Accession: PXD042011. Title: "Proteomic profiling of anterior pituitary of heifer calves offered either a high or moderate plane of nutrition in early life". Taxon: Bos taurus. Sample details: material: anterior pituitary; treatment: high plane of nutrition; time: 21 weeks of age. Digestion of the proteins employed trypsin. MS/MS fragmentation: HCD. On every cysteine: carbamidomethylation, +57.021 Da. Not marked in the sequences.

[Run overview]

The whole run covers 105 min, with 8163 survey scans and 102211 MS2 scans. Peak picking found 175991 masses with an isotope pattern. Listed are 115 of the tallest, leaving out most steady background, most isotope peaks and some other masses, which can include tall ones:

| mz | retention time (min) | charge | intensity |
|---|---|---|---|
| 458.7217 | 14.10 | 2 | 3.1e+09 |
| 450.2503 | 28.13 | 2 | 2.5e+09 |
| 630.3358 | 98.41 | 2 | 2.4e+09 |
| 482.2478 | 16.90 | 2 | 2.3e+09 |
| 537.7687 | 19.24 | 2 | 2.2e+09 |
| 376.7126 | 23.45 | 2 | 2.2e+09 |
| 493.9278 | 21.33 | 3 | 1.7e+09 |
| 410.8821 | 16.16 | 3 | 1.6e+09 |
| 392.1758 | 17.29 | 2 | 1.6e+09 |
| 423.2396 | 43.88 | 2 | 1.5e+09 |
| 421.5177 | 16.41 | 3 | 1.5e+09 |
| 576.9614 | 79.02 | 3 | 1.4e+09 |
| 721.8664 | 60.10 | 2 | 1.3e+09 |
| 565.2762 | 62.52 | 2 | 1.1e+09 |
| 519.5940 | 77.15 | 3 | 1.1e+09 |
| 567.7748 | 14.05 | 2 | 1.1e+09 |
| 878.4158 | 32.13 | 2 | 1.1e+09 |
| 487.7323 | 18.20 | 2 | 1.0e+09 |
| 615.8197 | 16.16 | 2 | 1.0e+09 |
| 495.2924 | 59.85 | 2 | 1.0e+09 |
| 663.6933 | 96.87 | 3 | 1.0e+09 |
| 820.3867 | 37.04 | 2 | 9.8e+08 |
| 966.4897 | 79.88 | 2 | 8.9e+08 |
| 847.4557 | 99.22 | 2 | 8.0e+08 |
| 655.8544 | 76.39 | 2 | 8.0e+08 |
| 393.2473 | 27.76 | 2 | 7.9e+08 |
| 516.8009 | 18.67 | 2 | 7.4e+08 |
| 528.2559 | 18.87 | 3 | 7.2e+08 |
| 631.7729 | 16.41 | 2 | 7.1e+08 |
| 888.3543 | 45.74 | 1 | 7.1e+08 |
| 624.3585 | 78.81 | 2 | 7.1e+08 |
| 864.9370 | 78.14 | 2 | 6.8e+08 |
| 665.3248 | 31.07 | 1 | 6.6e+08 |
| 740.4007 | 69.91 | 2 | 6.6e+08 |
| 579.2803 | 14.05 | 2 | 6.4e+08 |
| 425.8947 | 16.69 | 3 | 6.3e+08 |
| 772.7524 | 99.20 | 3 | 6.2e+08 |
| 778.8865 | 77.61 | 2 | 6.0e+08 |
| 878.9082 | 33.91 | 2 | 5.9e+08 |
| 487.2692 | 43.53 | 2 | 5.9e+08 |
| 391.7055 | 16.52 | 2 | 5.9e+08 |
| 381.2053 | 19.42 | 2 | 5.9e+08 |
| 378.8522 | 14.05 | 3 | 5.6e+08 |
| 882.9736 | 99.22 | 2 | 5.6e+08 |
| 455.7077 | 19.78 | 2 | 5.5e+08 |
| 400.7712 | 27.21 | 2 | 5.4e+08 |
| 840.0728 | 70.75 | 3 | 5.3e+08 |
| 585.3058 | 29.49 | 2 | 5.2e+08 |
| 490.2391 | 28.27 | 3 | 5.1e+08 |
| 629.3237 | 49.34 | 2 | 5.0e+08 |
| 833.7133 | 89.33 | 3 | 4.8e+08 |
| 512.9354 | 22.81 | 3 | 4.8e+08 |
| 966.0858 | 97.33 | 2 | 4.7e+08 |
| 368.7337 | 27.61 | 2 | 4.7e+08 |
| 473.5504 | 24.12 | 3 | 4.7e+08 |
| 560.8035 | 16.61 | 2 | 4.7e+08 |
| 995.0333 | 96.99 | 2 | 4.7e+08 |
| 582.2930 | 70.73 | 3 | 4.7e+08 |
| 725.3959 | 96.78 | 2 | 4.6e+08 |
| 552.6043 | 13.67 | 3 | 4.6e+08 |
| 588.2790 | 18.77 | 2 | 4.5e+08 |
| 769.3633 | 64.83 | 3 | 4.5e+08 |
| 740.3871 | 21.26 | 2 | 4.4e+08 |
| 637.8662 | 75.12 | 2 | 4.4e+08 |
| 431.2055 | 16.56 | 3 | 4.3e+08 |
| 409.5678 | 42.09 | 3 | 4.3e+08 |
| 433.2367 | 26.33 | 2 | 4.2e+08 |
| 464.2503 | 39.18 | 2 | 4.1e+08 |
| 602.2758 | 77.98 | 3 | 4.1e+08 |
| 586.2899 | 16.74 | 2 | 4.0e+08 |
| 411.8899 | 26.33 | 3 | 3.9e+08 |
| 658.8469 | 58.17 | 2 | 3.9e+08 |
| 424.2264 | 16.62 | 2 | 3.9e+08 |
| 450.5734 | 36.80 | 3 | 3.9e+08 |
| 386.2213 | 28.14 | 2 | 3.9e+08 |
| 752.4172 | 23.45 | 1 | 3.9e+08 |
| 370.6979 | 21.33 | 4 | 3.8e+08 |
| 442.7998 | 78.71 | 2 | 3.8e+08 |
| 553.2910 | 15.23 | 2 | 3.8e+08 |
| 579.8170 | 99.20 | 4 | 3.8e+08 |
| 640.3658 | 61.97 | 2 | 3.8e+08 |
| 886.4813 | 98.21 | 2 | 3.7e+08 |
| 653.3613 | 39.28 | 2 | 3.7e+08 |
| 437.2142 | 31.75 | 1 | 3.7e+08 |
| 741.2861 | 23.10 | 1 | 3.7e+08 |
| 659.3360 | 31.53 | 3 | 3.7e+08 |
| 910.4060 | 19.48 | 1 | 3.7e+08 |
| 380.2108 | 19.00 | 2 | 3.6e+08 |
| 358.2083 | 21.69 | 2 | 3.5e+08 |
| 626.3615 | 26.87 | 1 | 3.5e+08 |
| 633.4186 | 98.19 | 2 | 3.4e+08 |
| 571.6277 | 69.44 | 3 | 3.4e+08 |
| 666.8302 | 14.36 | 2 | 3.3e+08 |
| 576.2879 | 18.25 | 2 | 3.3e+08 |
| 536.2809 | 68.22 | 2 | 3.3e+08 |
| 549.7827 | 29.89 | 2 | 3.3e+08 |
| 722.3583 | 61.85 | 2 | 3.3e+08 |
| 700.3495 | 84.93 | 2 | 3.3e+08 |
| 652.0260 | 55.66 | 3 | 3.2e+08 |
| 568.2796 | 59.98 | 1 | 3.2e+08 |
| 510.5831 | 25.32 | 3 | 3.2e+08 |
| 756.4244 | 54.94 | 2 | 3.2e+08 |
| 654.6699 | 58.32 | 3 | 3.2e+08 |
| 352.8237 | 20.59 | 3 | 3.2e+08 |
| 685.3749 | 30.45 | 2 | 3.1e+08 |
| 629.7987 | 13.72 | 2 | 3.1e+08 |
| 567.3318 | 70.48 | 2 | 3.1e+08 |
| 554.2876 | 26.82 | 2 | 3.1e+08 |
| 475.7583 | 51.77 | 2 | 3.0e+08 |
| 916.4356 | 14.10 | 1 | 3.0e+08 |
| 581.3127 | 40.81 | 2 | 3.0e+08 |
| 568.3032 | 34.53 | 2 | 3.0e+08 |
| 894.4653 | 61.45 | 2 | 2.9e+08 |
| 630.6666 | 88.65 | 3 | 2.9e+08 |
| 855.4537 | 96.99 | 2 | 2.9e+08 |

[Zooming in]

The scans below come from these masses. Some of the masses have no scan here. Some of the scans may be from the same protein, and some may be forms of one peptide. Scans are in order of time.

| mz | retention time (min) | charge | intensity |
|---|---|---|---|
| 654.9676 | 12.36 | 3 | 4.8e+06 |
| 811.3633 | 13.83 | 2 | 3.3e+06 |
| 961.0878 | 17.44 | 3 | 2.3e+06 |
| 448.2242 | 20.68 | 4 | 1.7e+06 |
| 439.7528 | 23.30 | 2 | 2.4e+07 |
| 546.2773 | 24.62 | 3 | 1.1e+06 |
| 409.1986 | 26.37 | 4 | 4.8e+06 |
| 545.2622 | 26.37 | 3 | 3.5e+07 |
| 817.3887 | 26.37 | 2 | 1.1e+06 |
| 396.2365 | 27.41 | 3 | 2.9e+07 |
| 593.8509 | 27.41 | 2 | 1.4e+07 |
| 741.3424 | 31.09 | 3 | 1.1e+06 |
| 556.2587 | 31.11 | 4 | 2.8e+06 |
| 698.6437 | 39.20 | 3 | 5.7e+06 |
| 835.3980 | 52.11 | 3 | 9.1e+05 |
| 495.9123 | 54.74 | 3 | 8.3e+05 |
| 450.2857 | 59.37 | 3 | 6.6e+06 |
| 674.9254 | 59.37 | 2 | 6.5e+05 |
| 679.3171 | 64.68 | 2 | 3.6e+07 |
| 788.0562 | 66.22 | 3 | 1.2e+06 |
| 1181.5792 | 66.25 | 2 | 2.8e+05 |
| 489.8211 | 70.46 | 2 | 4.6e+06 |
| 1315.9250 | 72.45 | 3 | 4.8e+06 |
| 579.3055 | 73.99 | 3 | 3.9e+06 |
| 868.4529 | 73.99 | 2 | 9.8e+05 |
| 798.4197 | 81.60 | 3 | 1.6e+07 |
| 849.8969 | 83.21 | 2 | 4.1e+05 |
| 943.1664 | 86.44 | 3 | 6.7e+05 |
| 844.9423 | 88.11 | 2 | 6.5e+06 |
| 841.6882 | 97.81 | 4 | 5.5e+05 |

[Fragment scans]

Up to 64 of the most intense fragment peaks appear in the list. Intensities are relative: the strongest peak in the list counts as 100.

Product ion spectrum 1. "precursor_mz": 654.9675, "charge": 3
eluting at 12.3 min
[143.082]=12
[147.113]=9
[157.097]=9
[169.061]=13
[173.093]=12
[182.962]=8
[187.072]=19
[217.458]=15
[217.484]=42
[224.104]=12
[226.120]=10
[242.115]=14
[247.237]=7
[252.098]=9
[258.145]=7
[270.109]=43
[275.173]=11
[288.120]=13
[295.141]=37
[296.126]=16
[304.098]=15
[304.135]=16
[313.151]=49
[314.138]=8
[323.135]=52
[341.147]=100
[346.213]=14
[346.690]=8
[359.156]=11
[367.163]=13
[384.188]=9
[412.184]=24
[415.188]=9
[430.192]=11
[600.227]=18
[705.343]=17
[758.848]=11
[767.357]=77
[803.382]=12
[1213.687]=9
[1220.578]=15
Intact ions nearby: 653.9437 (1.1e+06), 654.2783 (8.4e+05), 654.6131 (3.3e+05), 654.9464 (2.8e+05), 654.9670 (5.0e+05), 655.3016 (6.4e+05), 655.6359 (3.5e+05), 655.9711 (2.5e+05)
Assigned peaks: 143.08 -> AA internal | 147.11 -> y1 | 169.06 -> b2-18 | 173.09 -> TA internal | 187.07 -> b2 | 258.15 -> y2-17 | 270.11 -> b3-18 | 275.17 -> y2 | 288.12 -> b3 | 296.13 -> PSE-18 internal | 314.14 -> PSE internal | 341.15 -> b4-18 | 346.21 -> y3 | 359.16 -> b4 | 412.18 -> b5-18 | 430.19 -> b5 | 600.23 -> PSENGD internal | 705.34 -> y6 | 758.85 -> y14-17^2+ | 767.36 -> y14^2+ | 1220.58 -> y11
Possible sequences: {"EGTAAPSENGDTKTEEAQK": "99%"}
From: High mobility group nucleosome-binding domain-containing protein 3 (HMGN3, Q3ZBV4)

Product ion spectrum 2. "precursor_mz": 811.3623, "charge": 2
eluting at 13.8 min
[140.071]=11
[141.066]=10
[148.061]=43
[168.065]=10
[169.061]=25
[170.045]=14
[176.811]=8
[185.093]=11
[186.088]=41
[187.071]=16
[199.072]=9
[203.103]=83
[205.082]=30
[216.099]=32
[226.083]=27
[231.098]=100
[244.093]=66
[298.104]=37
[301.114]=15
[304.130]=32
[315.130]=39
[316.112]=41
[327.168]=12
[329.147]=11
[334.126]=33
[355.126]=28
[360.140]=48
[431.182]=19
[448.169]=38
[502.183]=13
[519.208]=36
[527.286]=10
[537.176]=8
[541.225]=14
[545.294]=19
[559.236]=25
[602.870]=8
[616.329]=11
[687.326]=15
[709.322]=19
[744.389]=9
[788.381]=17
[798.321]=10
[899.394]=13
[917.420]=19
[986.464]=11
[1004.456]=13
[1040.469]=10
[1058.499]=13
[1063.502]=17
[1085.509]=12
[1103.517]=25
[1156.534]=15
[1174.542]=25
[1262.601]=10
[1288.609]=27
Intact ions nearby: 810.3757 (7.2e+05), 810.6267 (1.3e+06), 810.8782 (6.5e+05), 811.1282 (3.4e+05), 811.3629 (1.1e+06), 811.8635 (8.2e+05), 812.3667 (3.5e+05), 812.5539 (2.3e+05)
Assigned peaks: 148.06 -> y1 | 186.09 -> AN internal | 187.07 -> y2-18 | 203.10 -> a2 | 205.08 -> y2 | 216.10 -> NE-28 internal | 226.08 -> NE-18 internal | 231.10 -> b2 | 244.09 -> NE internal | 301.11 -> NEG internal | 315.13 -> ANE internal | 316.11 -> y3-18 | 329.15 -> EAQ internal | 334.13 -> y3 | 360.14 -> b3 | 431.18 -> b4 | 448.17 -> y4 | 502.18 -> y5-17 | 519.21 -> y5 | 541.23 -> b5-18 | 559.24 -> b5 | 687.33 -> b6 | 709.32 -> b13^2+ | 788.38 -> b7 | 899.39 -> b8-18 | 917.42 -> b8 | 1004.46 -> b9 | 1063.50 -> y10 | 1085.51 -> b10-18 | 1103.52 -> b10 | 1156.53 -> b11-18 | 1174.54 -> b11 | 1262.60 -> y12 | 1288.61 -> b12
Possible sequences: {"TEEAQKTESVANEGE": "99%"}
From: High mobility group nucleosome-binding domain-containing protein 3 (HMGN3, Q3ZBV4)

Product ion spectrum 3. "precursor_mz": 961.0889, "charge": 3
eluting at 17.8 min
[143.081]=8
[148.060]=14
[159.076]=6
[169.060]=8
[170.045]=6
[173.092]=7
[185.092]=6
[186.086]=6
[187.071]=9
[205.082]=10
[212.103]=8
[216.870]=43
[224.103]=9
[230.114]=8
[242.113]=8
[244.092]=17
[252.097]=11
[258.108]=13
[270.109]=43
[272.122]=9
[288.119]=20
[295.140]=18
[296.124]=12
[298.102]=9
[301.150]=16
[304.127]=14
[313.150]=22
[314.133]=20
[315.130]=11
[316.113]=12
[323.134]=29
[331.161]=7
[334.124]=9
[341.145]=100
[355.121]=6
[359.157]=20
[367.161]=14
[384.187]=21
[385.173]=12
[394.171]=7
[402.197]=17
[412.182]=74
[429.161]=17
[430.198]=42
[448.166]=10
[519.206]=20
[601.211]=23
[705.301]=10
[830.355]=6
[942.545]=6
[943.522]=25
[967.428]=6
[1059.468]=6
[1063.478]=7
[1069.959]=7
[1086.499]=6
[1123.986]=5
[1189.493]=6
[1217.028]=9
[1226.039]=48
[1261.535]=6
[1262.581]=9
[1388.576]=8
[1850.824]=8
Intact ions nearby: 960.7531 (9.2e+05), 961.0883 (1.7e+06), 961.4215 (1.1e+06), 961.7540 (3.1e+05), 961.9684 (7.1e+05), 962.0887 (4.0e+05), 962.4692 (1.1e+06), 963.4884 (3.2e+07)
Assigned peaks: 143.08 -> AA internal | 148.06 -> y1 | 159.08 -> a2 | 169.06 -> b2-18 | 173.09 -> TA internal | 185.09 -> PS internal | 186.09 -> AN internal | 187.07 -> b2 | 205.08 -> y2 | 212.10 -> GTA-18 internal | 230.11 -> GTA internal | 244.09 -> NE internal | 270.11 -> b3-18 | 288.12 -> b3 | 296.12 -> PSE-18 internal | 301.15 -> GTAA internal | 314.13 -> PSE internal | 315.13 -> ANE internal | 316.11 -> y3-18 | 331.16 -> a4 | 334.12 -> y3 | 341.15 -> b4-18 | 359.16 -> b4 | 385.17 -> APSE internal | 402.20 -> a5 | 412.18 -> b5-18 | 429.16 -> PSEN[Deamidated] internal | 430.20 -> b5 | 448.17 -> y4 | 519.21 -> y5 | 601.21 -> PSEN[Deamidated]GD internal | 705.30 -> y7 | 1063.48 -> y10 | 1217.03 -> b24^2+ | 1226.04 -> y23^2+ | 1261.54 -> y24^2+ | 1262.58 -> y12
Possible sequences: {"EGTAAPSEN[Deamidated]GDTKTEEAQKTESVANEGE with an M+1 precursor": "90%"}
From: High mobility group nucleosome-binding domain-containing protein 3 (HMGN3, Q3ZBV4)

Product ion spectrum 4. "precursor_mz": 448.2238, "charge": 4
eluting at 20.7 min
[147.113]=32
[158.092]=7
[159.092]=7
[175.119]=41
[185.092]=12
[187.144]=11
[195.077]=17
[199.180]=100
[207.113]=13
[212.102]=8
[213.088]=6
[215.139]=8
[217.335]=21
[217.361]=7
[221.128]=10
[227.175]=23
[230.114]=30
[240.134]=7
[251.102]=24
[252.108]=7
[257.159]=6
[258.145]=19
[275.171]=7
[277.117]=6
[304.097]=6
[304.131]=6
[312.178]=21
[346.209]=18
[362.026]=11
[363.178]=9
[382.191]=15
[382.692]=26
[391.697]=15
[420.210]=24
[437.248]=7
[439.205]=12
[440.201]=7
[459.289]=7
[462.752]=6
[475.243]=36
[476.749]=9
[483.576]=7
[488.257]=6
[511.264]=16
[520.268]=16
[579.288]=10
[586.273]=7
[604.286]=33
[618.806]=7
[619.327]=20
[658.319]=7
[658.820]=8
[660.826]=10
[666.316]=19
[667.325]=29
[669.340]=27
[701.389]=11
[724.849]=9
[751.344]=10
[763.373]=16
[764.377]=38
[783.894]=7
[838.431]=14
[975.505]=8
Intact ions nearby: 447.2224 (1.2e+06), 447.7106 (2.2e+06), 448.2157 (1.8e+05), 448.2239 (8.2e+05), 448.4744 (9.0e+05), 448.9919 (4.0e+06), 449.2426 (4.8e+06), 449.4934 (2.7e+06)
Assigned peaks: 158.09 -> y1-17 | 175.12 -> y1 | 240.13 -> GIS-18 internal | 258.15 -> GIS internal | 312.18 -> y2 | 382.69 -> b6-18^2+ | 391.70 -> b6^2+ | 420.21 -> b7^2+ | 475.24 -> y3 | 476.75 -> b8^2+ | 511.26 -> b9-18^2+ | 520.27 -> b9^2+ | 586.27 -> y4-18 | 604.29 -> y4 | 658.32 -> b11^2+ | 658.82 -> b11^2+ isotope | 751.34 -> y5 | 764.38 -> b6-18
Possible sequences: {"RRPQEDGISFEYHR": "99%"}
From: Carboxypeptidase E (CPE, P04836)

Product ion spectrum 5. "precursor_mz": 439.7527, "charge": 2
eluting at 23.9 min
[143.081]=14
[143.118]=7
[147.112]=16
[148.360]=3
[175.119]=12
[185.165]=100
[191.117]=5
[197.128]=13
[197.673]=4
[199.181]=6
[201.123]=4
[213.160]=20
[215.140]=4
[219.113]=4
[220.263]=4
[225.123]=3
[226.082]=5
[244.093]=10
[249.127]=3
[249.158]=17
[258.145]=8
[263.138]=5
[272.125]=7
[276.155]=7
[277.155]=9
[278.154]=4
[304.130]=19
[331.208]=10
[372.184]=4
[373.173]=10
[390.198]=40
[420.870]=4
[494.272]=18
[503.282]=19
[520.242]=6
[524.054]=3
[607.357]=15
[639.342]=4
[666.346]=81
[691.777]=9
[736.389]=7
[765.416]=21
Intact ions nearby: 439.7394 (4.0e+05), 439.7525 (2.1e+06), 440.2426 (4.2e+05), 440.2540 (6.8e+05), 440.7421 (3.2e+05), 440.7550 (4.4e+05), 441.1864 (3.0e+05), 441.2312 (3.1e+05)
Assigned peaks: 147.11 -> y1 | 185.17 -> a2 | 213.16 -> b2 | 226.08 -> NE-18 internal | 244.09 -> NE internal | 249.16 -> YI-28 internal | 258.15 -> y2-18 | 263.14 -> VY internal | 276.16 -> y2 | 277.16 -> YI internal | 372.18 -> y3-18 | 373.17 -> y3-17 | 390.20 -> y3 | 503.28 -> y4 | 520.24 -> YINE internal | 666.35 -> y5 | 765.42 -> y6
Possible sequences: {"IVYINEK": "99%"}
From: Carboxypeptidase E (CPE, P04836)
Probable co-eluting peptide: AAEIYGVR, 2+, precursor 439.74. Ions: 143.08 -> b2 | 175.12 -> y1 | 272.13 -> b3 | 331.21 -> y3 | 494.27 -> y4 | 607.36 -> y5

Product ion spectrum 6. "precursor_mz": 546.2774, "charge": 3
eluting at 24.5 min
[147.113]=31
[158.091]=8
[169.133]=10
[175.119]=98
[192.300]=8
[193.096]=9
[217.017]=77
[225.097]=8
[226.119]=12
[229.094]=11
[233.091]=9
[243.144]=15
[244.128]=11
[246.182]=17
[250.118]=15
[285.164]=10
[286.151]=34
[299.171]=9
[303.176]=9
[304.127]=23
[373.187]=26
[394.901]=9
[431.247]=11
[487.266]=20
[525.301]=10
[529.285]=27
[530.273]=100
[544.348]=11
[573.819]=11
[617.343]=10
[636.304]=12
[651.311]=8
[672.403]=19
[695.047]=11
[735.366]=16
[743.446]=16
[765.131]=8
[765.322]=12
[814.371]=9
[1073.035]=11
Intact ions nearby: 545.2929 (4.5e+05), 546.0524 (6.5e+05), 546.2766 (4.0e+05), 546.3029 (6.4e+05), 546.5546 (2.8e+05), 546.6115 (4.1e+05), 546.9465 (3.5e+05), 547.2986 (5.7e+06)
Assigned peaks: 147.11 -> y1 | 226.12 -> b2-17 | 243.14 -> b2 | 246.18 -> y2 | 544.35 -> y5 | 636.30 -> b5 | 672.40 -> y6 | 743.45 -> y7
Possible sequences: {"NKTEYEEAQNAIVK": "99%"}
From: DNA mismatch repair protein Msh2 (MSH2, Q3MHE4)

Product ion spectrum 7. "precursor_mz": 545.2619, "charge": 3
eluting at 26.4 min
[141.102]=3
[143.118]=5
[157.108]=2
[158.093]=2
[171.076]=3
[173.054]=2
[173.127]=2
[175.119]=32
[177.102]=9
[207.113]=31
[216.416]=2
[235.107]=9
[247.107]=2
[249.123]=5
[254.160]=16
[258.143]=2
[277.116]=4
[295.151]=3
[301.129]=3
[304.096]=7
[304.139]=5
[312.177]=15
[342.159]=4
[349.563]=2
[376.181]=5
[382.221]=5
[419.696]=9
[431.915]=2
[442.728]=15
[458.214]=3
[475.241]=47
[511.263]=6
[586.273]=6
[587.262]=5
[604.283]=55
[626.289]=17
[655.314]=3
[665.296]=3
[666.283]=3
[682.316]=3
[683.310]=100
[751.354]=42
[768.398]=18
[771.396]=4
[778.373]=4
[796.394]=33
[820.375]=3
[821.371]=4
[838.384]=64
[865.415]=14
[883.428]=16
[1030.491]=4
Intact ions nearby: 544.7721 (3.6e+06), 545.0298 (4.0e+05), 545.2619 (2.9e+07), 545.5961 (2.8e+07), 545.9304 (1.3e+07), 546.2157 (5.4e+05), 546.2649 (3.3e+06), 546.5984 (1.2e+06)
Compared with scan 4, the neutral mass is about 156.10 Da lighter. Recurring here: scan 4's y1, y2, y3, y4 and y5. Shifted by that mass, divided by the ion's charge: scan 4's b7^2+ to 342.16 (b6^2+ here).
Assigned peaks: 157.11 -> y1-18 | 158.09 -> y1-17 | 173.05 -> DG internal | 175.12 -> y1 | 207.11 -> SF-28 internal | 235.11 -> SF internal | 249.12 -> FE-28 internal | 254.16 -> b2 | 258.14 -> GIS internal | 277.12 -> FE internal | 295.15 -> y2-17 | 301.13 -> YH internal | 312.18 -> y2 | 342.16 -> b6^2+ | 376.18 -> y5^2+ | 382.22 -> b3 | 419.70 -> y6^2+ | 458.21 -> y3-17 | 475.24 -> y3 | 511.26 -> b4 | 586.27 -> y4-18 | 587.26 -> y4-17 | 604.28 -> y4 | 626.29 -> b5 | 655.31 -> a6 | 665.30 -> b6-18 | 666.28 -> b6-17 | 683.31 -> b6 | 751.35 -> y5 | 768.40 -> a7 | 796.39 -> b7 | 820.38 -> y6-18 | 838.38 -> y6 | 865.42 -> b8-18 | 883.43 -> b8 | 1030.49 -> b9
Possible sequences: {"RPQEDGISFEYHR": "99%"}
From: Carboxypeptidase E (CPE, P04836)

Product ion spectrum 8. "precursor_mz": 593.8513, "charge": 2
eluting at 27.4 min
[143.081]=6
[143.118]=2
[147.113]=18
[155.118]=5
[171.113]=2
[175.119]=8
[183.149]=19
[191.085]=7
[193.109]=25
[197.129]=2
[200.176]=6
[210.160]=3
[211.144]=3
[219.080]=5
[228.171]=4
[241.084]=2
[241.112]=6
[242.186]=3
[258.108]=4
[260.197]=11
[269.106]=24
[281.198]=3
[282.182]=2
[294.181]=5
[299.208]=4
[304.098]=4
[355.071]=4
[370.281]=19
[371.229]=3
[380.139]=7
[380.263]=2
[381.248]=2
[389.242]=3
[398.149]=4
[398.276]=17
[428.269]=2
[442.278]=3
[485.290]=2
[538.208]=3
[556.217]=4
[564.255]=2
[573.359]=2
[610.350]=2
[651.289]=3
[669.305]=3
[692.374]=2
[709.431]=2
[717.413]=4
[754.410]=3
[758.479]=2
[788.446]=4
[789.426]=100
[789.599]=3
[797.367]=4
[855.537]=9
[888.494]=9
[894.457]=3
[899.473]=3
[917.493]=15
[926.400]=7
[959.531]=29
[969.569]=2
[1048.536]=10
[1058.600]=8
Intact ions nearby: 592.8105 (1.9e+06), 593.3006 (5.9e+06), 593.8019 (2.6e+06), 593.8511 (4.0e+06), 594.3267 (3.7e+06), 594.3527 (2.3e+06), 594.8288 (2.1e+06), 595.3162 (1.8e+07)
Assigned peaks: 143.12 -> VA-28 internal | 171.11 -> VA internal | 175.12 -> y1 | 197.13 -> VP internal | 200.18 -> a2 | 210.16 -> b2-18 | 211.14 -> b2-17 | 228.17 -> b2 | 281.20 -> b3-18 | 282.18 -> b3-17 | 299.21 -> b3 | 370.28 -> a4 | 380.26 -> b4-18 | 381.25 -> b4-17 | 398.28 -> b4 | 442.28 -> y4 | 692.37 -> y6 | 789.43 -> y7 | 888.49 -> y8 | 959.53 -> y9 | 1058.60 -> y10
Possible sequences: {"KVAVPYSPAVR": "99%"}
From: Carboxypeptidase E (CPE, P04836)
Probable co-eluting peptide: HMEASLQELK, 2+, precursor 593.30. Ions: 147.11 -> y1 | 260.20 -> y2 | 269.11 -> b2 | 389.24 -> y3 | 398.15 -> b3 | 556.22 -> b5 | 669.31 -> b6 | 717.41 -> y6 | 788.45 -> y7 | 797.37 -> b7 | 917.49 -> y8 | 926.40 -> b8 | 1048.54 -> y9

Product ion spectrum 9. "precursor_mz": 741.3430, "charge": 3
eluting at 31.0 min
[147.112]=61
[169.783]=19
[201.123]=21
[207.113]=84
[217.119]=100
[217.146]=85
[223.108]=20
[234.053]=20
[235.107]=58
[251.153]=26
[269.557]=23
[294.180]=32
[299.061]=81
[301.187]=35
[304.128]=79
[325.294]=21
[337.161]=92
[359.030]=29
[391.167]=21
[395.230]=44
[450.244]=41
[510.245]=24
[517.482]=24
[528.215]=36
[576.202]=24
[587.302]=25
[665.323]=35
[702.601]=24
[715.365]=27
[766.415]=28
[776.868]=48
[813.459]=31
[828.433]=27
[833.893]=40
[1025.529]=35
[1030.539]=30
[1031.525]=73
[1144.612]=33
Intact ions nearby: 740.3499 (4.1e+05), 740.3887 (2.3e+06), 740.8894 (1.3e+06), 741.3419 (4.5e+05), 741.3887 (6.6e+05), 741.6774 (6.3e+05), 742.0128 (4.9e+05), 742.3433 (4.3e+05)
Assigned peaks: 147.11 -> y1 | 207.11 -> a2 | 235.11 -> b2 | 304.13 -> b3-18 | 776.87 -> y13^2+ | 833.89 -> y14^2+ | 1025.53 -> y8
Possible sequences: {"AYSSFNPPMSDPDRPPCRK": "90%"}
From: Carboxypeptidase E (CPE, P04836)

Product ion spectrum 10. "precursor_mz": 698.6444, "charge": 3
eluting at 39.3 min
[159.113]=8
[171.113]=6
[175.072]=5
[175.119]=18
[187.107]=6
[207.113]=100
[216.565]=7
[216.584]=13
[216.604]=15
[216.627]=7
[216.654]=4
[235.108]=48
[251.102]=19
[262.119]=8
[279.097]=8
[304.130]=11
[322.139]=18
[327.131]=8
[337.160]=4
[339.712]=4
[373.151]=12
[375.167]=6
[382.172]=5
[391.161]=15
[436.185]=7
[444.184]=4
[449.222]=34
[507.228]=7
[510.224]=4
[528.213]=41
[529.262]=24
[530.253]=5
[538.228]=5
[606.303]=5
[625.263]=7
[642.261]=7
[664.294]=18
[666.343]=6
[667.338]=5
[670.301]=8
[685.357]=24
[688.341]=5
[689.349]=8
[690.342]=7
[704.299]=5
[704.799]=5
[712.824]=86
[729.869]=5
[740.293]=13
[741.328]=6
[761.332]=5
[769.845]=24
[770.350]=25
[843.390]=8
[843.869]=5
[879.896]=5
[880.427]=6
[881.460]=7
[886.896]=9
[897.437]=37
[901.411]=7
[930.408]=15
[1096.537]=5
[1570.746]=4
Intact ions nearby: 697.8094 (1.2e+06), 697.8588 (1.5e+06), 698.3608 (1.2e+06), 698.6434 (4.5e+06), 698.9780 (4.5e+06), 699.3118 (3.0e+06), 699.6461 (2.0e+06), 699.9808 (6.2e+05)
Against scan 9, this peptide measures about 128.10 Da lighter. Shared peaks include that scan's b2. Shifted by that mass, divided by the ion's charge: scan 9's y8 to 897.44 (y7 here), y13^2+ to 712.82 (y12^2+ here), y14^2+ to 769.85 (y13^2+ here).
Assigned peaks: 175.07 -> SS internal | 175.12 -> y1 | 207.11 -> a2 | 216.60 -> y3^2+ | 235.11 -> b2 | 251.10 -> YS internal | 262.12 -> FN internal | 304.13 -> b3-18 | 322.14 -> b3 | 391.16 -> b4-18 | 436.19 -> SSFN internal | 449.22 -> y7^2+ | 528.21 -> PPMSD internal | 529.26 -> y4 | 538.23 -> b5-18 | 625.26 -> PPMSDP internal | 664.29 -> y11^2+ | 685.36 -> y5 | 712.82 -> y12^2+ | 761.33 -> y13-17^2+ | 769.85 -> y13^2+ | 770.35 -> y13^2+ isotope | 843.39 -> y14^2+ | 886.90 -> y15^2+ | 897.44 -> y7 | 930.41 -> y16^2+
Possible sequences: {"AYSSFNPPMSDPDRPPCR": "99%"}
From: Carboxypeptidase E (CPE, P04836)

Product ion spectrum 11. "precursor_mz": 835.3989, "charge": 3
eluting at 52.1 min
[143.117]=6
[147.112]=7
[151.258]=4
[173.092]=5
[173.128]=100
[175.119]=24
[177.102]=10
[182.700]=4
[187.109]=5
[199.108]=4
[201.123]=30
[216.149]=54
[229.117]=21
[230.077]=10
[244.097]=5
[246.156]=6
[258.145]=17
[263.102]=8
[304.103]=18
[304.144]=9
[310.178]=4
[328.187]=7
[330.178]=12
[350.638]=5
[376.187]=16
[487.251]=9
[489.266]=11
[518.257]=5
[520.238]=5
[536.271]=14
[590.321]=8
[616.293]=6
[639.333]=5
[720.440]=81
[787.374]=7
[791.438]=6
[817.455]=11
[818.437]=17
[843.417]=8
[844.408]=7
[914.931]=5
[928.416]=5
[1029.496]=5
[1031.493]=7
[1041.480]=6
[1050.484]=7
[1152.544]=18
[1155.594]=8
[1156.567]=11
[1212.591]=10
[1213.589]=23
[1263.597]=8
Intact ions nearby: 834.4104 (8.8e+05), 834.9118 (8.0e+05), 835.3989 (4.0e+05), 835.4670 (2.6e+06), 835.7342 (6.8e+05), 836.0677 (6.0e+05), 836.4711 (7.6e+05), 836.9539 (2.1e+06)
Assigned peaks: 147.11 -> y1 | 173.13 -> a2 | 201.12 -> b2 | 258.15 -> b3 | 518.26 -> y4-18 | 536.27 -> y4 | 787.37 -> y6 | 1029.50 -> y8 | 1041.48 -> y18-18^2+ | 1050.48 -> y18^2+ | 1152.54 -> y20^2+ | 1263.60 -> y10
Possible sequences: {"TVGFGTNNAEHIAYLEHNPYEK": "90%"}
From: Cell division cycle 5-like protein (CDC5L, Q2KJC1)

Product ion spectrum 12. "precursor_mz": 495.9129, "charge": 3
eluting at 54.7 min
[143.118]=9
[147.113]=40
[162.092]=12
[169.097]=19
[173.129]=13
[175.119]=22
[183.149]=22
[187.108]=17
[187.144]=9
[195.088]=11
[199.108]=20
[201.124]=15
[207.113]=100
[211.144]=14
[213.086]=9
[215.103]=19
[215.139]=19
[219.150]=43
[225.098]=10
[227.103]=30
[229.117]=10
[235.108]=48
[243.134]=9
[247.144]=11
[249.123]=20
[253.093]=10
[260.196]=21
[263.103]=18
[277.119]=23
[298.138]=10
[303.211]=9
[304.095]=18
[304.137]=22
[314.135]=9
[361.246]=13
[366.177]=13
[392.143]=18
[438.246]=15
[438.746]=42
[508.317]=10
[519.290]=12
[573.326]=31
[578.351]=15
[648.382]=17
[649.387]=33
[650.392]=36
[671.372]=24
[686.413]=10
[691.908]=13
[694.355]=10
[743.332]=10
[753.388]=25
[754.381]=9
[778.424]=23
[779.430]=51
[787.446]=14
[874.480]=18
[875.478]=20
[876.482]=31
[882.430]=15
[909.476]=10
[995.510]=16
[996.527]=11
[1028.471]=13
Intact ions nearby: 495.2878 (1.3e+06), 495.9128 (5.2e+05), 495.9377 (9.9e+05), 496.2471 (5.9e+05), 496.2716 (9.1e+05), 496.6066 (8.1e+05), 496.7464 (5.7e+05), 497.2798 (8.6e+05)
Assigned peaks: 147.11 -> y1 | 187.11 -> a2 | 215.10 -> b2 | 303.21 -> y2 | 519.29 -> y4 | 753.39 -> y6 | 882.43 -> y7 | 995.51 -> y8
Possible sequences: {"VDFELESFSERK": "90%"}
From: Carboxypeptidase E (CPE, P04836)

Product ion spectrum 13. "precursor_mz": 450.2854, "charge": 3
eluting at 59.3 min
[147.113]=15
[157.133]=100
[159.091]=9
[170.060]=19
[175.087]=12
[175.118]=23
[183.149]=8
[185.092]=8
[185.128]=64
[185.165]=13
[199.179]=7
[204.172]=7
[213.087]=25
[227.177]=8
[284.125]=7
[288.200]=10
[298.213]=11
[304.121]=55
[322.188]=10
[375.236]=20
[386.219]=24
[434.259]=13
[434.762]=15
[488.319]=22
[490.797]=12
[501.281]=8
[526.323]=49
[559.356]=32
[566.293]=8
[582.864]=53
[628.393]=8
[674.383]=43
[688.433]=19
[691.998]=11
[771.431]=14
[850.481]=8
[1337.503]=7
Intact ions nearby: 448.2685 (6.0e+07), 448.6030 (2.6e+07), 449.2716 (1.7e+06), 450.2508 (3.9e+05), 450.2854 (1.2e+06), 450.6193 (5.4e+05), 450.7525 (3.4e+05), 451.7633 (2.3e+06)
Assigned peaks: 157.13 -> a2 | 175.12 -> y1 | 185.13 -> b2 | 199.18 -> LL-28 internal | 227.18 -> LL internal | 298.21 -> b3 | 386.22 -> y3-18 | 434.26 -> y7^2+ | 490.80 -> y8^2+ | 501.28 -> y4 | 526.32 -> y9^2+ | 582.86 -> y10^2+ | 850.48 -> y7-17
Possible sequences: {"ALLALPIRPQTR": "99%"}
From: Retrotransposon Gag-like protein 8 (RTL8A, Q1JQ94)
Probable co-eluting peptide: GAPDAILSR, 2+, precursor 450.25. Ions: 375.24 -> y3 | 488.32 -> y4 | 559.36 -> y5 | 674.38 -> y6 | 771.43 -> y7

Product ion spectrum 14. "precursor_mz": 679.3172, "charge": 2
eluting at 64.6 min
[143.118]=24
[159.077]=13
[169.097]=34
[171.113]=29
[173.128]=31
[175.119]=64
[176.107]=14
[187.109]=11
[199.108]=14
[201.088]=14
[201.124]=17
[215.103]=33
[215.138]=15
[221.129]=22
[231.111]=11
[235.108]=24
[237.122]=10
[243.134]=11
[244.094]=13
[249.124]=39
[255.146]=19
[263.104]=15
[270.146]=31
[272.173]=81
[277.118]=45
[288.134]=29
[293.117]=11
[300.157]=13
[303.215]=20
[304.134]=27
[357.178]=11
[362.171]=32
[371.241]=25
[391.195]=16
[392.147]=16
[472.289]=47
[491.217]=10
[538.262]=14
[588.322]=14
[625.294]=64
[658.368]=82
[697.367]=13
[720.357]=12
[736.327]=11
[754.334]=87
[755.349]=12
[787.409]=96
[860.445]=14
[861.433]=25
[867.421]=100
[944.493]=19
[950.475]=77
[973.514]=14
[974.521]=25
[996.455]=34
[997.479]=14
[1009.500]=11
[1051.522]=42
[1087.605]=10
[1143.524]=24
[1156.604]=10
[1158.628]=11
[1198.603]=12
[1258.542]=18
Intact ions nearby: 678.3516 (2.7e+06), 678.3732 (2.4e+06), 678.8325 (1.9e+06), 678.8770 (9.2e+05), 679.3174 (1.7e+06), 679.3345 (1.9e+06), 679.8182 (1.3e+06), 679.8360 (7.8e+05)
Relative to scan 12, the neutral mass is about 128.10 Da lighter. The peaks in common include scan 12's b2. Shifted by that mass: scan 12's y2 to 175.12 (y1 here), y4 to 391.20 (y3 here), y6 to 625.29 (y5 here), y7 to 754.33 (y6 here), y8 to 867.42 (y7 here).
Assigned peaks: 175.12 -> y1 | 187.11 -> a2 | 215.10 -> b2 | 362.17 -> b3 | 391.20 -> y3 | 392.15 -> DFE internal | 491.22 -> b4 | 538.26 -> y4 | 625.29 -> y5 | 736.33 -> y6-18 | 754.33 -> y6 | 867.42 -> y7 | 996.46 -> y8 | 1143.52 -> y9 | 1258.54 -> y10
Possible sequences: {"VDFELESFSER": "99%"}
From: Carboxypeptidase E (CPE, P04836)
Probable co-eluting peptide: GTFTYEWTVPR, 2+, precursor 678.83. Ions: 159.08 -> b2 | 272.17 -> y2 | 371.24 -> y3 | 472.29 -> y4 | 658.37 -> y5 | 787.41 -> y6 | 950.48 -> y7 | 1051.52 -> y8

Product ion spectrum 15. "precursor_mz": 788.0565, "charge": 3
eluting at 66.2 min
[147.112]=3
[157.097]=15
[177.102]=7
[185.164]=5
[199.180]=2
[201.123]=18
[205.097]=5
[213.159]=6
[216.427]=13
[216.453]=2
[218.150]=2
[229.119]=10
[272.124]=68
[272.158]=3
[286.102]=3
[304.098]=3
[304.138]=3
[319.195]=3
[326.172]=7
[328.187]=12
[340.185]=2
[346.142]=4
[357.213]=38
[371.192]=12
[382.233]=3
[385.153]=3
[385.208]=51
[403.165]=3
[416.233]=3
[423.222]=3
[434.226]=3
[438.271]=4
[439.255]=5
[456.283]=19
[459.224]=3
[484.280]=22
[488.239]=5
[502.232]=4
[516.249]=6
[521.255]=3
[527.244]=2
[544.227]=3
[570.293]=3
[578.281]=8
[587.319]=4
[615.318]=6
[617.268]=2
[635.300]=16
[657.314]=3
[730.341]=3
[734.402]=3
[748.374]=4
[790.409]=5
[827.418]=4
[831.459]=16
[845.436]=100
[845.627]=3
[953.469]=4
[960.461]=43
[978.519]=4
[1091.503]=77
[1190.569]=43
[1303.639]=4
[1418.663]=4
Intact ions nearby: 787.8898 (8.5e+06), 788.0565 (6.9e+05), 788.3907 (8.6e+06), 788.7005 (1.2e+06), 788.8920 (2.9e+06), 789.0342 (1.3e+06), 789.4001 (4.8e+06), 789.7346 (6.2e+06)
Assigned peaks: 147.11 -> y1 | 201.12 -> y2-17 | 218.15 -> y2 | 319.20 -> y3 | 416.23 -> y8^2+ | 734.40 -> y7 | 790.41 -> b8 | 831.46 -> y8 | 953.47 -> b9 | 978.52 -> y9
Possible sequences: {"APQGPPEIYSDTQFPSLQSTAK": "90%"}
From: CDV3 homolog (CDV3, E1BEM3)
Probable co-eluting peptide: GVDIVMDPLGGSDTAK, 2+, precursor 787.89. Ions: 157.10 -> b2 | 272.12 -> b3 | 385.21 -> b4 | 434.23 -> y4 | 521.26 -> y5 | 578.28 -> y6 | 615.32 -> b6 | 635.30 -> y7 | 730.34 -> b7 | 845.44 -> y9 | 960.46 -> y10 | 1091.50 -> y11 | 1190.57 -> y12

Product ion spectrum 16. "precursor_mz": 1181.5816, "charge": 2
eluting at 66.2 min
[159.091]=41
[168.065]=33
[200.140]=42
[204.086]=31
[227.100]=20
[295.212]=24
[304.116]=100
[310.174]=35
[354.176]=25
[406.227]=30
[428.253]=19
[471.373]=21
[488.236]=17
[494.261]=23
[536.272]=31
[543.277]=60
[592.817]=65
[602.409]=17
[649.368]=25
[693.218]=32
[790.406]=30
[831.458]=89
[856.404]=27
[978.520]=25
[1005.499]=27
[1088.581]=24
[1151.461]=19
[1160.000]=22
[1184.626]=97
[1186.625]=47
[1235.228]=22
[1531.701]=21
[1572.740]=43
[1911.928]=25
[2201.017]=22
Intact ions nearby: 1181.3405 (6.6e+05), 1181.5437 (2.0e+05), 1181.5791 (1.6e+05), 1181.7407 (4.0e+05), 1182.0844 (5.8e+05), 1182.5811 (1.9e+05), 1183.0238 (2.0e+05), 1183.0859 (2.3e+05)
The same neutral mass as scan 15, at another charge and at about the same time. Shared peaks include scan 15's b8, y8 and y9.
Assigned peaks: 200.14 -> y2-18 | 354.18 -> b4 | 406.23 -> y4 | 790.41 -> b8 | 831.46 -> y8 | 978.52 -> y9 | 1531.70 -> b14 | 1572.74 -> y14 | 1911.93 -> y17
Possible sequences: {"APQGPPEIYSDTQFPSLQSTAK": "90%"}
From: CDV3 homolog (CDV3, E1BEM3)

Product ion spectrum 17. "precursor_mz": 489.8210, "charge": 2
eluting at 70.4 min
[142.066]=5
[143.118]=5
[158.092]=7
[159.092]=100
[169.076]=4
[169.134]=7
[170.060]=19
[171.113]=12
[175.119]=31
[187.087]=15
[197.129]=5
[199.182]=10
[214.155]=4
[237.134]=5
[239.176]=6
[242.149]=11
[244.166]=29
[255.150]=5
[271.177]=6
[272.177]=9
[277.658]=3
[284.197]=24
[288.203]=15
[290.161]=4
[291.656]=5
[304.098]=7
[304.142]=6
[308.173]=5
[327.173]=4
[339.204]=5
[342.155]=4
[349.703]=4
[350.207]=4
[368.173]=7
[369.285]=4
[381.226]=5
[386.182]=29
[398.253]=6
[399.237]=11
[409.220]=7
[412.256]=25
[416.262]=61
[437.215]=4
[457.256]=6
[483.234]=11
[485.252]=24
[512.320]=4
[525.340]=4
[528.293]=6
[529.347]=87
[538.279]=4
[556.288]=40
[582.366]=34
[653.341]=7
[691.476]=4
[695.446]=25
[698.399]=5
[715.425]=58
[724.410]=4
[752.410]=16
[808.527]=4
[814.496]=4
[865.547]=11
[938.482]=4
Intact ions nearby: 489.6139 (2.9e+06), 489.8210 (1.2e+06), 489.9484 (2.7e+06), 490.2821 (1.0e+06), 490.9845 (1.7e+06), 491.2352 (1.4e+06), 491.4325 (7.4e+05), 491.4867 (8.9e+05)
Assigned peaks: 143.12 -> a2 | 171.11 -> b2 | 244.17 -> y2 | 284.20 -> b3 | 412.26 -> y4 | 525.34 -> y5 | 582.37 -> y6 | 695.45 -> y7 | 808.53 -> y8 | 865.55 -> y9
Possible sequences: {"LGLLGLPAPK": "99%"}
From: Cell division cycle 5-like protein (CDC5L, Q2KJC1)
Probable co-eluting peptide: FTHVAPVWLQLR, 3+, precursor 489.61. Ions: 175.12 -> y1 | 288.20 -> y2 | 386.18 -> b3 | 416.26 -> y3 | 485.25 -> b4 | 529.35 -> y4 | 556.29 -> b5 | 653.34 -> b6 | 715.43 -> y5 | 752.41 -> b7 | 814.50 -> y6 | 938.48 -> b8

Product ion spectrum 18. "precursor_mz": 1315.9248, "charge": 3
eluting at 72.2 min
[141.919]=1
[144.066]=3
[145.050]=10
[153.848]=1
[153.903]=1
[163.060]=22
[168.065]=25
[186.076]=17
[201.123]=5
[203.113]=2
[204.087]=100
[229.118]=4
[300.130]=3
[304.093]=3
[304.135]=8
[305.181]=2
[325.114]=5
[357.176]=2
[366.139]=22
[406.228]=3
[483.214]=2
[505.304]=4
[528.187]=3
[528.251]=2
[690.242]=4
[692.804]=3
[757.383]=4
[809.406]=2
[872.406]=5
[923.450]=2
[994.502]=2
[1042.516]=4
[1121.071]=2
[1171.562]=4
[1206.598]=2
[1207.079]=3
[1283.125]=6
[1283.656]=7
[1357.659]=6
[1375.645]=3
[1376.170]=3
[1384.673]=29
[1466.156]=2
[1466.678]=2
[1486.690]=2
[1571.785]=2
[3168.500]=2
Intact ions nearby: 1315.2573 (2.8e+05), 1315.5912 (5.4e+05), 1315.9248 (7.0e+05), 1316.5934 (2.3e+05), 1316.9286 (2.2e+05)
Assigned peaks: 144.07 -> oxonium HexNAc fragment | 168.07 -> oxonium HexNAc-2H2O | 186.08 -> oxonium HexNAc-H2O | 201.12 -> a2 | 204.09 -> oxonium HexNAc | 229.12 -> b2 | 300.13 -> QGN internal | 305.18 -> y3 | 357.18 -> b3 | 366.14 -> oxonium HexHexNAc | 406.23 -> y4 | 505.30 -> y5 | 528.19 -> oxonium Hex2HexNAc | 528.25 -> b5 | 757.38 -> y7 | 809.41 -> b8 | 872.41 -> y8 | 923.45 -> b9 | 994.50 -> b10 | 1042.52 -> y10 | 1171.56 -> y11 | 1283.13 -> Y0^2+ | 1357.66 -> y13 | 1384.67 -> Y1^2+ | 1571.79 -> y15
Possible sequences: {"DLQGNPIAN[Glycan:HexNAc2Hex6]ATLSVEGIDHDVTSAK with an M+2 precursor": "90%"}
From: Carboxypeptidase E (CPE, P04836)

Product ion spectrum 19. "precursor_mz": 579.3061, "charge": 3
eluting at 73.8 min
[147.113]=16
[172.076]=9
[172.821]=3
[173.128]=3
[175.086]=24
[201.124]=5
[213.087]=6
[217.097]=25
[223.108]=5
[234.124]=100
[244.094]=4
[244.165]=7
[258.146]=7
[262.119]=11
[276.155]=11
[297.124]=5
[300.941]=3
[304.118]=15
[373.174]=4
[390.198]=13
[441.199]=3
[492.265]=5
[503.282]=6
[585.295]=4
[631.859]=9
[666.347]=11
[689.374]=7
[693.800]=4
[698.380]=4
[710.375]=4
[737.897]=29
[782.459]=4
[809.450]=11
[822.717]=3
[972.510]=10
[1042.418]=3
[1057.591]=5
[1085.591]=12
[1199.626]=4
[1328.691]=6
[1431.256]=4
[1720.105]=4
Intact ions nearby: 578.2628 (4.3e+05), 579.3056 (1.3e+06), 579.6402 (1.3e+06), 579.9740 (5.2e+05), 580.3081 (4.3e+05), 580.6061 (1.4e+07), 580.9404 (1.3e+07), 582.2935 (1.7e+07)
Against scan 5, this peptide measures about 857.41 Da heavier. The peaks in common include scan 5's y1, y2, y3, y4 and y5.
Assigned peaks: 147.11 -> y1 | 213.09 -> PD internal | 234.12 -> a2 | 244.09 -> NE internal | 258.15 -> y2-18 | 262.12 -> b2 | 276.16 -> y2 | 373.17 -> y3-17 | 390.20 -> y3 | 441.20 -> PDLD internal | 492.27 -> y12^3+ | 503.28 -> y4 | 631.86 -> y10^2+ | 666.35 -> y5 | 689.37 -> y11^2+ | 737.90 -> y12^2+ | 1328.69 -> b11-18
Possible sequences: {"NFPDLDRIVYINEK": "99%"}
From: Carboxypeptidase E (CPE, P04836)

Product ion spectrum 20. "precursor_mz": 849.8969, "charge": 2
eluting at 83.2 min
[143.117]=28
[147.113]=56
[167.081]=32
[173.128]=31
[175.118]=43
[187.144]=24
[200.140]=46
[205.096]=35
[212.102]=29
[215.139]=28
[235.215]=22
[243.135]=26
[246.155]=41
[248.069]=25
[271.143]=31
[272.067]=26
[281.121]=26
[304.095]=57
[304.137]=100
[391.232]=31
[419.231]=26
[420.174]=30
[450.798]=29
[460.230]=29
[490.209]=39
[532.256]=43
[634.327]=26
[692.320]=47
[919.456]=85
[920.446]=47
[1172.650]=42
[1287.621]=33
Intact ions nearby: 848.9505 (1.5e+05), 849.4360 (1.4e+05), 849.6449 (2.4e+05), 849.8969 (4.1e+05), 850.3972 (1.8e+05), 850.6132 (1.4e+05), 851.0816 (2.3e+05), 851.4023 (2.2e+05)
Assigned peaks: none
Possible sequences: unassigned

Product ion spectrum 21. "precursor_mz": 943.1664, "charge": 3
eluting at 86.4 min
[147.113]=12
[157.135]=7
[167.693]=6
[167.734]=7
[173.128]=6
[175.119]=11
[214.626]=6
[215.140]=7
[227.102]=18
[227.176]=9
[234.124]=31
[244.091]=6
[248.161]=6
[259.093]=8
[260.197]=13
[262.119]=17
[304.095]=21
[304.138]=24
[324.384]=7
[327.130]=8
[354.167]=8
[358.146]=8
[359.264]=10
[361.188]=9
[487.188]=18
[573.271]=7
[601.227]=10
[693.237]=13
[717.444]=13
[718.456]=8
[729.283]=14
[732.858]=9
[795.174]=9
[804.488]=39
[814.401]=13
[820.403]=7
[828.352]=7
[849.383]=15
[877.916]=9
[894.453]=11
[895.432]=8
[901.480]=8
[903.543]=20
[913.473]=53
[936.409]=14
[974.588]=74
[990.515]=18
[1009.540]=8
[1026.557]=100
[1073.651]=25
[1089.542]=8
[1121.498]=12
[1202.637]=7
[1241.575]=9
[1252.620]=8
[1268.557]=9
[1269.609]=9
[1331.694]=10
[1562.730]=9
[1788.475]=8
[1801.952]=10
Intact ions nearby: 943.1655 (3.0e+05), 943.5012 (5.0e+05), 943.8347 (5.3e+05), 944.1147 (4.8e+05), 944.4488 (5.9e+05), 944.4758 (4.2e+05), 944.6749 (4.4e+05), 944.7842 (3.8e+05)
Assigned peaks: 147.11 -> y1 | 227.10 -> PE internal | 244.09 -> EN internal | 260.20 -> y2 | 359.26 -> y3 | 487.19 -> PEME internal | 601.23 -> PEMEN internal | 717.44 -> y7 | 729.28 -> PEMENQ internal | 804.49 -> y8 | 814.40 -> b8 | 877.92 -> b16^2+ | 901.48 -> y17^2+ | 903.54 -> y9 | 913.47 -> b9 | 974.59 -> y10 | 1009.54 -> b10-17 | 1026.56 -> b10 | 1073.65 -> y11 | 1801.95 -> y17
Possible sequences: {"KGEQVNSAVLPEMENQVAVSSLSAVIK": "90%"}
From: DNA mismatch repair protein Msh2 (MSH2, Q3MHE4)

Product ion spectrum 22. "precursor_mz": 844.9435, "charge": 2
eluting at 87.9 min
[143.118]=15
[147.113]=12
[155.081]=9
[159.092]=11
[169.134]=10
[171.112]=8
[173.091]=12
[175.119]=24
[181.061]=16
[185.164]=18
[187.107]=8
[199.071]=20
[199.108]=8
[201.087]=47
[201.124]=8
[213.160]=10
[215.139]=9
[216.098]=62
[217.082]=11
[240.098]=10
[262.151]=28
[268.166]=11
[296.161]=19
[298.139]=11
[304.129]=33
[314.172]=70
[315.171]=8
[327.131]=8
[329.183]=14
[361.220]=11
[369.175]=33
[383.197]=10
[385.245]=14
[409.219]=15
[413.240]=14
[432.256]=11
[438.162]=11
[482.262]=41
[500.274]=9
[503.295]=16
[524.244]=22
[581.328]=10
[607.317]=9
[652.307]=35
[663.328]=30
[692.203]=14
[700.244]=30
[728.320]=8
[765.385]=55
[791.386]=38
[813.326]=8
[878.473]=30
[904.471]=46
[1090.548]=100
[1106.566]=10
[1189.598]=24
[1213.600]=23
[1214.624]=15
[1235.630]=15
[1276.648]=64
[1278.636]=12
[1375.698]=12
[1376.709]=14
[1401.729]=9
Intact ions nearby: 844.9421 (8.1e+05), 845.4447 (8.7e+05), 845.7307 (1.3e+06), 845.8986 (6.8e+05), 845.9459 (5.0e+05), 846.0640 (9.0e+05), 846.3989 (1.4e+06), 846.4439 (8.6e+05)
Assigned peaks: 143.12 -> AV-28 internal | 159.09 -> Imm-W | 171.11 -> AV internal | 173.09 -> a2 | 175.12 -> y1 | 185.16 -> LV-28 internal | 187.11 -> VS internal | 201.09 -> b2 | 213.16 -> LV internal | 262.15 -> y2 | 296.16 -> b3-18 | 314.17 -> b3 | 329.18 -> AAVS internal | 361.22 -> y3 | 385.25 -> a4 | 413.24 -> b4 | 432.26 -> y4 | 482.26 -> b5-18 | 500.27 -> b5 | 503.30 -> y5 | 581.33 -> b6-18 | 663.33 -> y6 | 791.39 -> y7 | 904.47 -> y8 | 1090.55 -> y9 | 1276.65 -> y11
Possible sequences: {"EALVSVWLQCAAVSR": "99%"}
From: Carboxypeptidase E (CPE, P04836)

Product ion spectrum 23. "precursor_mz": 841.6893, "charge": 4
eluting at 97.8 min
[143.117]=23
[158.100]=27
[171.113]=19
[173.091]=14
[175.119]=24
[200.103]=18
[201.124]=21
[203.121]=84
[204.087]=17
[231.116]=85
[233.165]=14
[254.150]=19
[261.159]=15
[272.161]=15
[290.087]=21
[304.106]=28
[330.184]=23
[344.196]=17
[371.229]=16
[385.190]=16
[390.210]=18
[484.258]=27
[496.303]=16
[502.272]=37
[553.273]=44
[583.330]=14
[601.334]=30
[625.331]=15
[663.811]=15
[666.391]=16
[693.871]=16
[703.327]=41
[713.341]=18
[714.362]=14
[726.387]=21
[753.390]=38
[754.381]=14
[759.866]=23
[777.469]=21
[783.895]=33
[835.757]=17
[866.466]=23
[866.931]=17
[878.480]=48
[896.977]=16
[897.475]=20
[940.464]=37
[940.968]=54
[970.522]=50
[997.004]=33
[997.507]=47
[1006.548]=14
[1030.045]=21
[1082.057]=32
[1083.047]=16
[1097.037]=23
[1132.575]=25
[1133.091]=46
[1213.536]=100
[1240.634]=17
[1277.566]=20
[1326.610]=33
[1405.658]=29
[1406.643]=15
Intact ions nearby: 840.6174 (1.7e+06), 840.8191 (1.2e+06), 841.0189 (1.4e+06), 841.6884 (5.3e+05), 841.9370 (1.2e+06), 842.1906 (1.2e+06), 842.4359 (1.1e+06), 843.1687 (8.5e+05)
Assigned peaks: 203.12 -> a2 | 231.12 -> b2 | 254.15 -> VTA-18 internal | 272.16 -> VTA internal | 330.18 -> b3 | 371.23 -> VVTA internal | 484.26 -> b5-18 | 502.27 -> b5 | 583.33 -> b6-18 | 601.33 -> b6 | 703.33 -> y13^2+ | 759.87 -> y14^2+ | 866.93 -> y16^2+ | 940.46 -> y17^2+ | 940.97 -> y17^2+ isotope | 997.00 -> y18^2+ | 997.51 -> y18^2+ isotope | 1082.06 -> y20^2+ | 1132.58 -> y21^2+ | 1240.63 -> b13-18 | 1277.57 -> y11 | 1405.66 -> y13
Possible sequences: {"MVVTAVGINSQTGIIFTLLGAGGEEEEKKDEK": "90%"}
From: Calcium-transporting ATPase (ATP2B1, A0A3Q1ND98)

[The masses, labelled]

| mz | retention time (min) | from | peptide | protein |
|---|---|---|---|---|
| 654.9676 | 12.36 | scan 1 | EGTAAPSENGDTKTEEAQK | HMGN3 |
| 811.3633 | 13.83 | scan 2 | TEEAQKTESVANEGE | HMGN3 |
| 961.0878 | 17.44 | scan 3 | EGTAAPSEN[Deamidated]GDTKTEEAQKTESVANEGE with an M+1 precursor | HMGN3 |
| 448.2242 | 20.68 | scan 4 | RRPQEDGISFEYHR | CPE |
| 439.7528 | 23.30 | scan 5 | IVYINEK | CPE |
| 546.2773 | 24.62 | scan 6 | NKTEYEEAQNAIVK | MSH2 |
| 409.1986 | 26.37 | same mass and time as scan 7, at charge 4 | RPQEDGISFEYHR | CPE |
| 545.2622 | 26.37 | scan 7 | RPQEDGISFEYHR | CPE |
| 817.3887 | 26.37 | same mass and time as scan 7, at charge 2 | RPQEDGISFEYHR | CPE |
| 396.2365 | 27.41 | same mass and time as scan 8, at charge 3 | KVAVPYSPAVR | CPE |
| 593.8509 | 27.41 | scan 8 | KVAVPYSPAVR | CPE |
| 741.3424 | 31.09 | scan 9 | AYSSFNPPMSDPDRPPCRK | CPE |
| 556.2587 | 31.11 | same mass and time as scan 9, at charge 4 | AYSSFNPPMSDPDRPPCRK | CPE |
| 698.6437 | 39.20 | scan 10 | AYSSFNPPMSDPDRPPCR | CPE |
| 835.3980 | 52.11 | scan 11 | TVGFGTNNAEHIAYLEHNPYEK | CDC5L |
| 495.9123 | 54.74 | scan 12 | VDFELESFSERK | CPE |
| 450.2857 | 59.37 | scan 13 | ALLALPIRPQTR | RTL8A |
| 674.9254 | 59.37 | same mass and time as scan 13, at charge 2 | ALLALPIRPQTR | RTL8A |
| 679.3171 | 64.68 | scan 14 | VDFELESFSER | CPE |
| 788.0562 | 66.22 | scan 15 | APQGPPEIYSDTQFPSLQSTAK | CDV3 |
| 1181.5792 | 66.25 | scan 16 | APQGPPEIYSDTQFPSLQSTAK | CDV3 |
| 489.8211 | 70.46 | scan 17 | LGLLGLPAPK | CDC5L |
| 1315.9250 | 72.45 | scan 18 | DLQGNPIAN[Glycan:HexNAc2Hex6]ATLSVEGIDHDVTSAK with an M+2 precursor | CPE |
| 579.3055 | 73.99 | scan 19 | NFPDLDRIVYINEK | CPE |
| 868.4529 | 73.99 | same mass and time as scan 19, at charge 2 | NFPDLDRIVYINEK | CPE |
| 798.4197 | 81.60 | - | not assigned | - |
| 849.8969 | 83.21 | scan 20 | not assigned | - |
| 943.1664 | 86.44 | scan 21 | KGEQVNSAVLPEMENQVAVSSLSAVIK | MSH2 |
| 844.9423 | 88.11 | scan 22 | EALVSVWLQCAAVSR | CPE |
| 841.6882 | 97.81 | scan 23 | MVVTAVGINSQTGIIFTLLGAGGEEEEKKDEK | ATP2B1 |

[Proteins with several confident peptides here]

- Scans 1, 2 and 3: 3 peptides of High mobility group nucleosome-binding domain-containing protein 3 (HMGN3, Q3ZBV4). These scans cover residues 73-100 of its 100 residues.
- Scans 4, 5, 7, 8, 9, 10, 12, 14, 18, 19 and 22: 11 peptides of Carboxypeptidase E (CPE, P04836). These scans cover residues 41-54, 60-74, 189-202, 283-301, 381-405 and 433-455 of its 475 residues.
- Scans 6 and 21: 2 peptides of DNA mismatch repair protein Msh2 (MSH2, Q3MHE4). These scans cover residues 249-275 and 566-579 of its 934 residues.
- Scans 11 and 17: 2 peptides of Cell division cycle 5-like protein (CDC5L, Q2KJC1). These scans cover residues 478-487 and 602-623 of its 802 residues.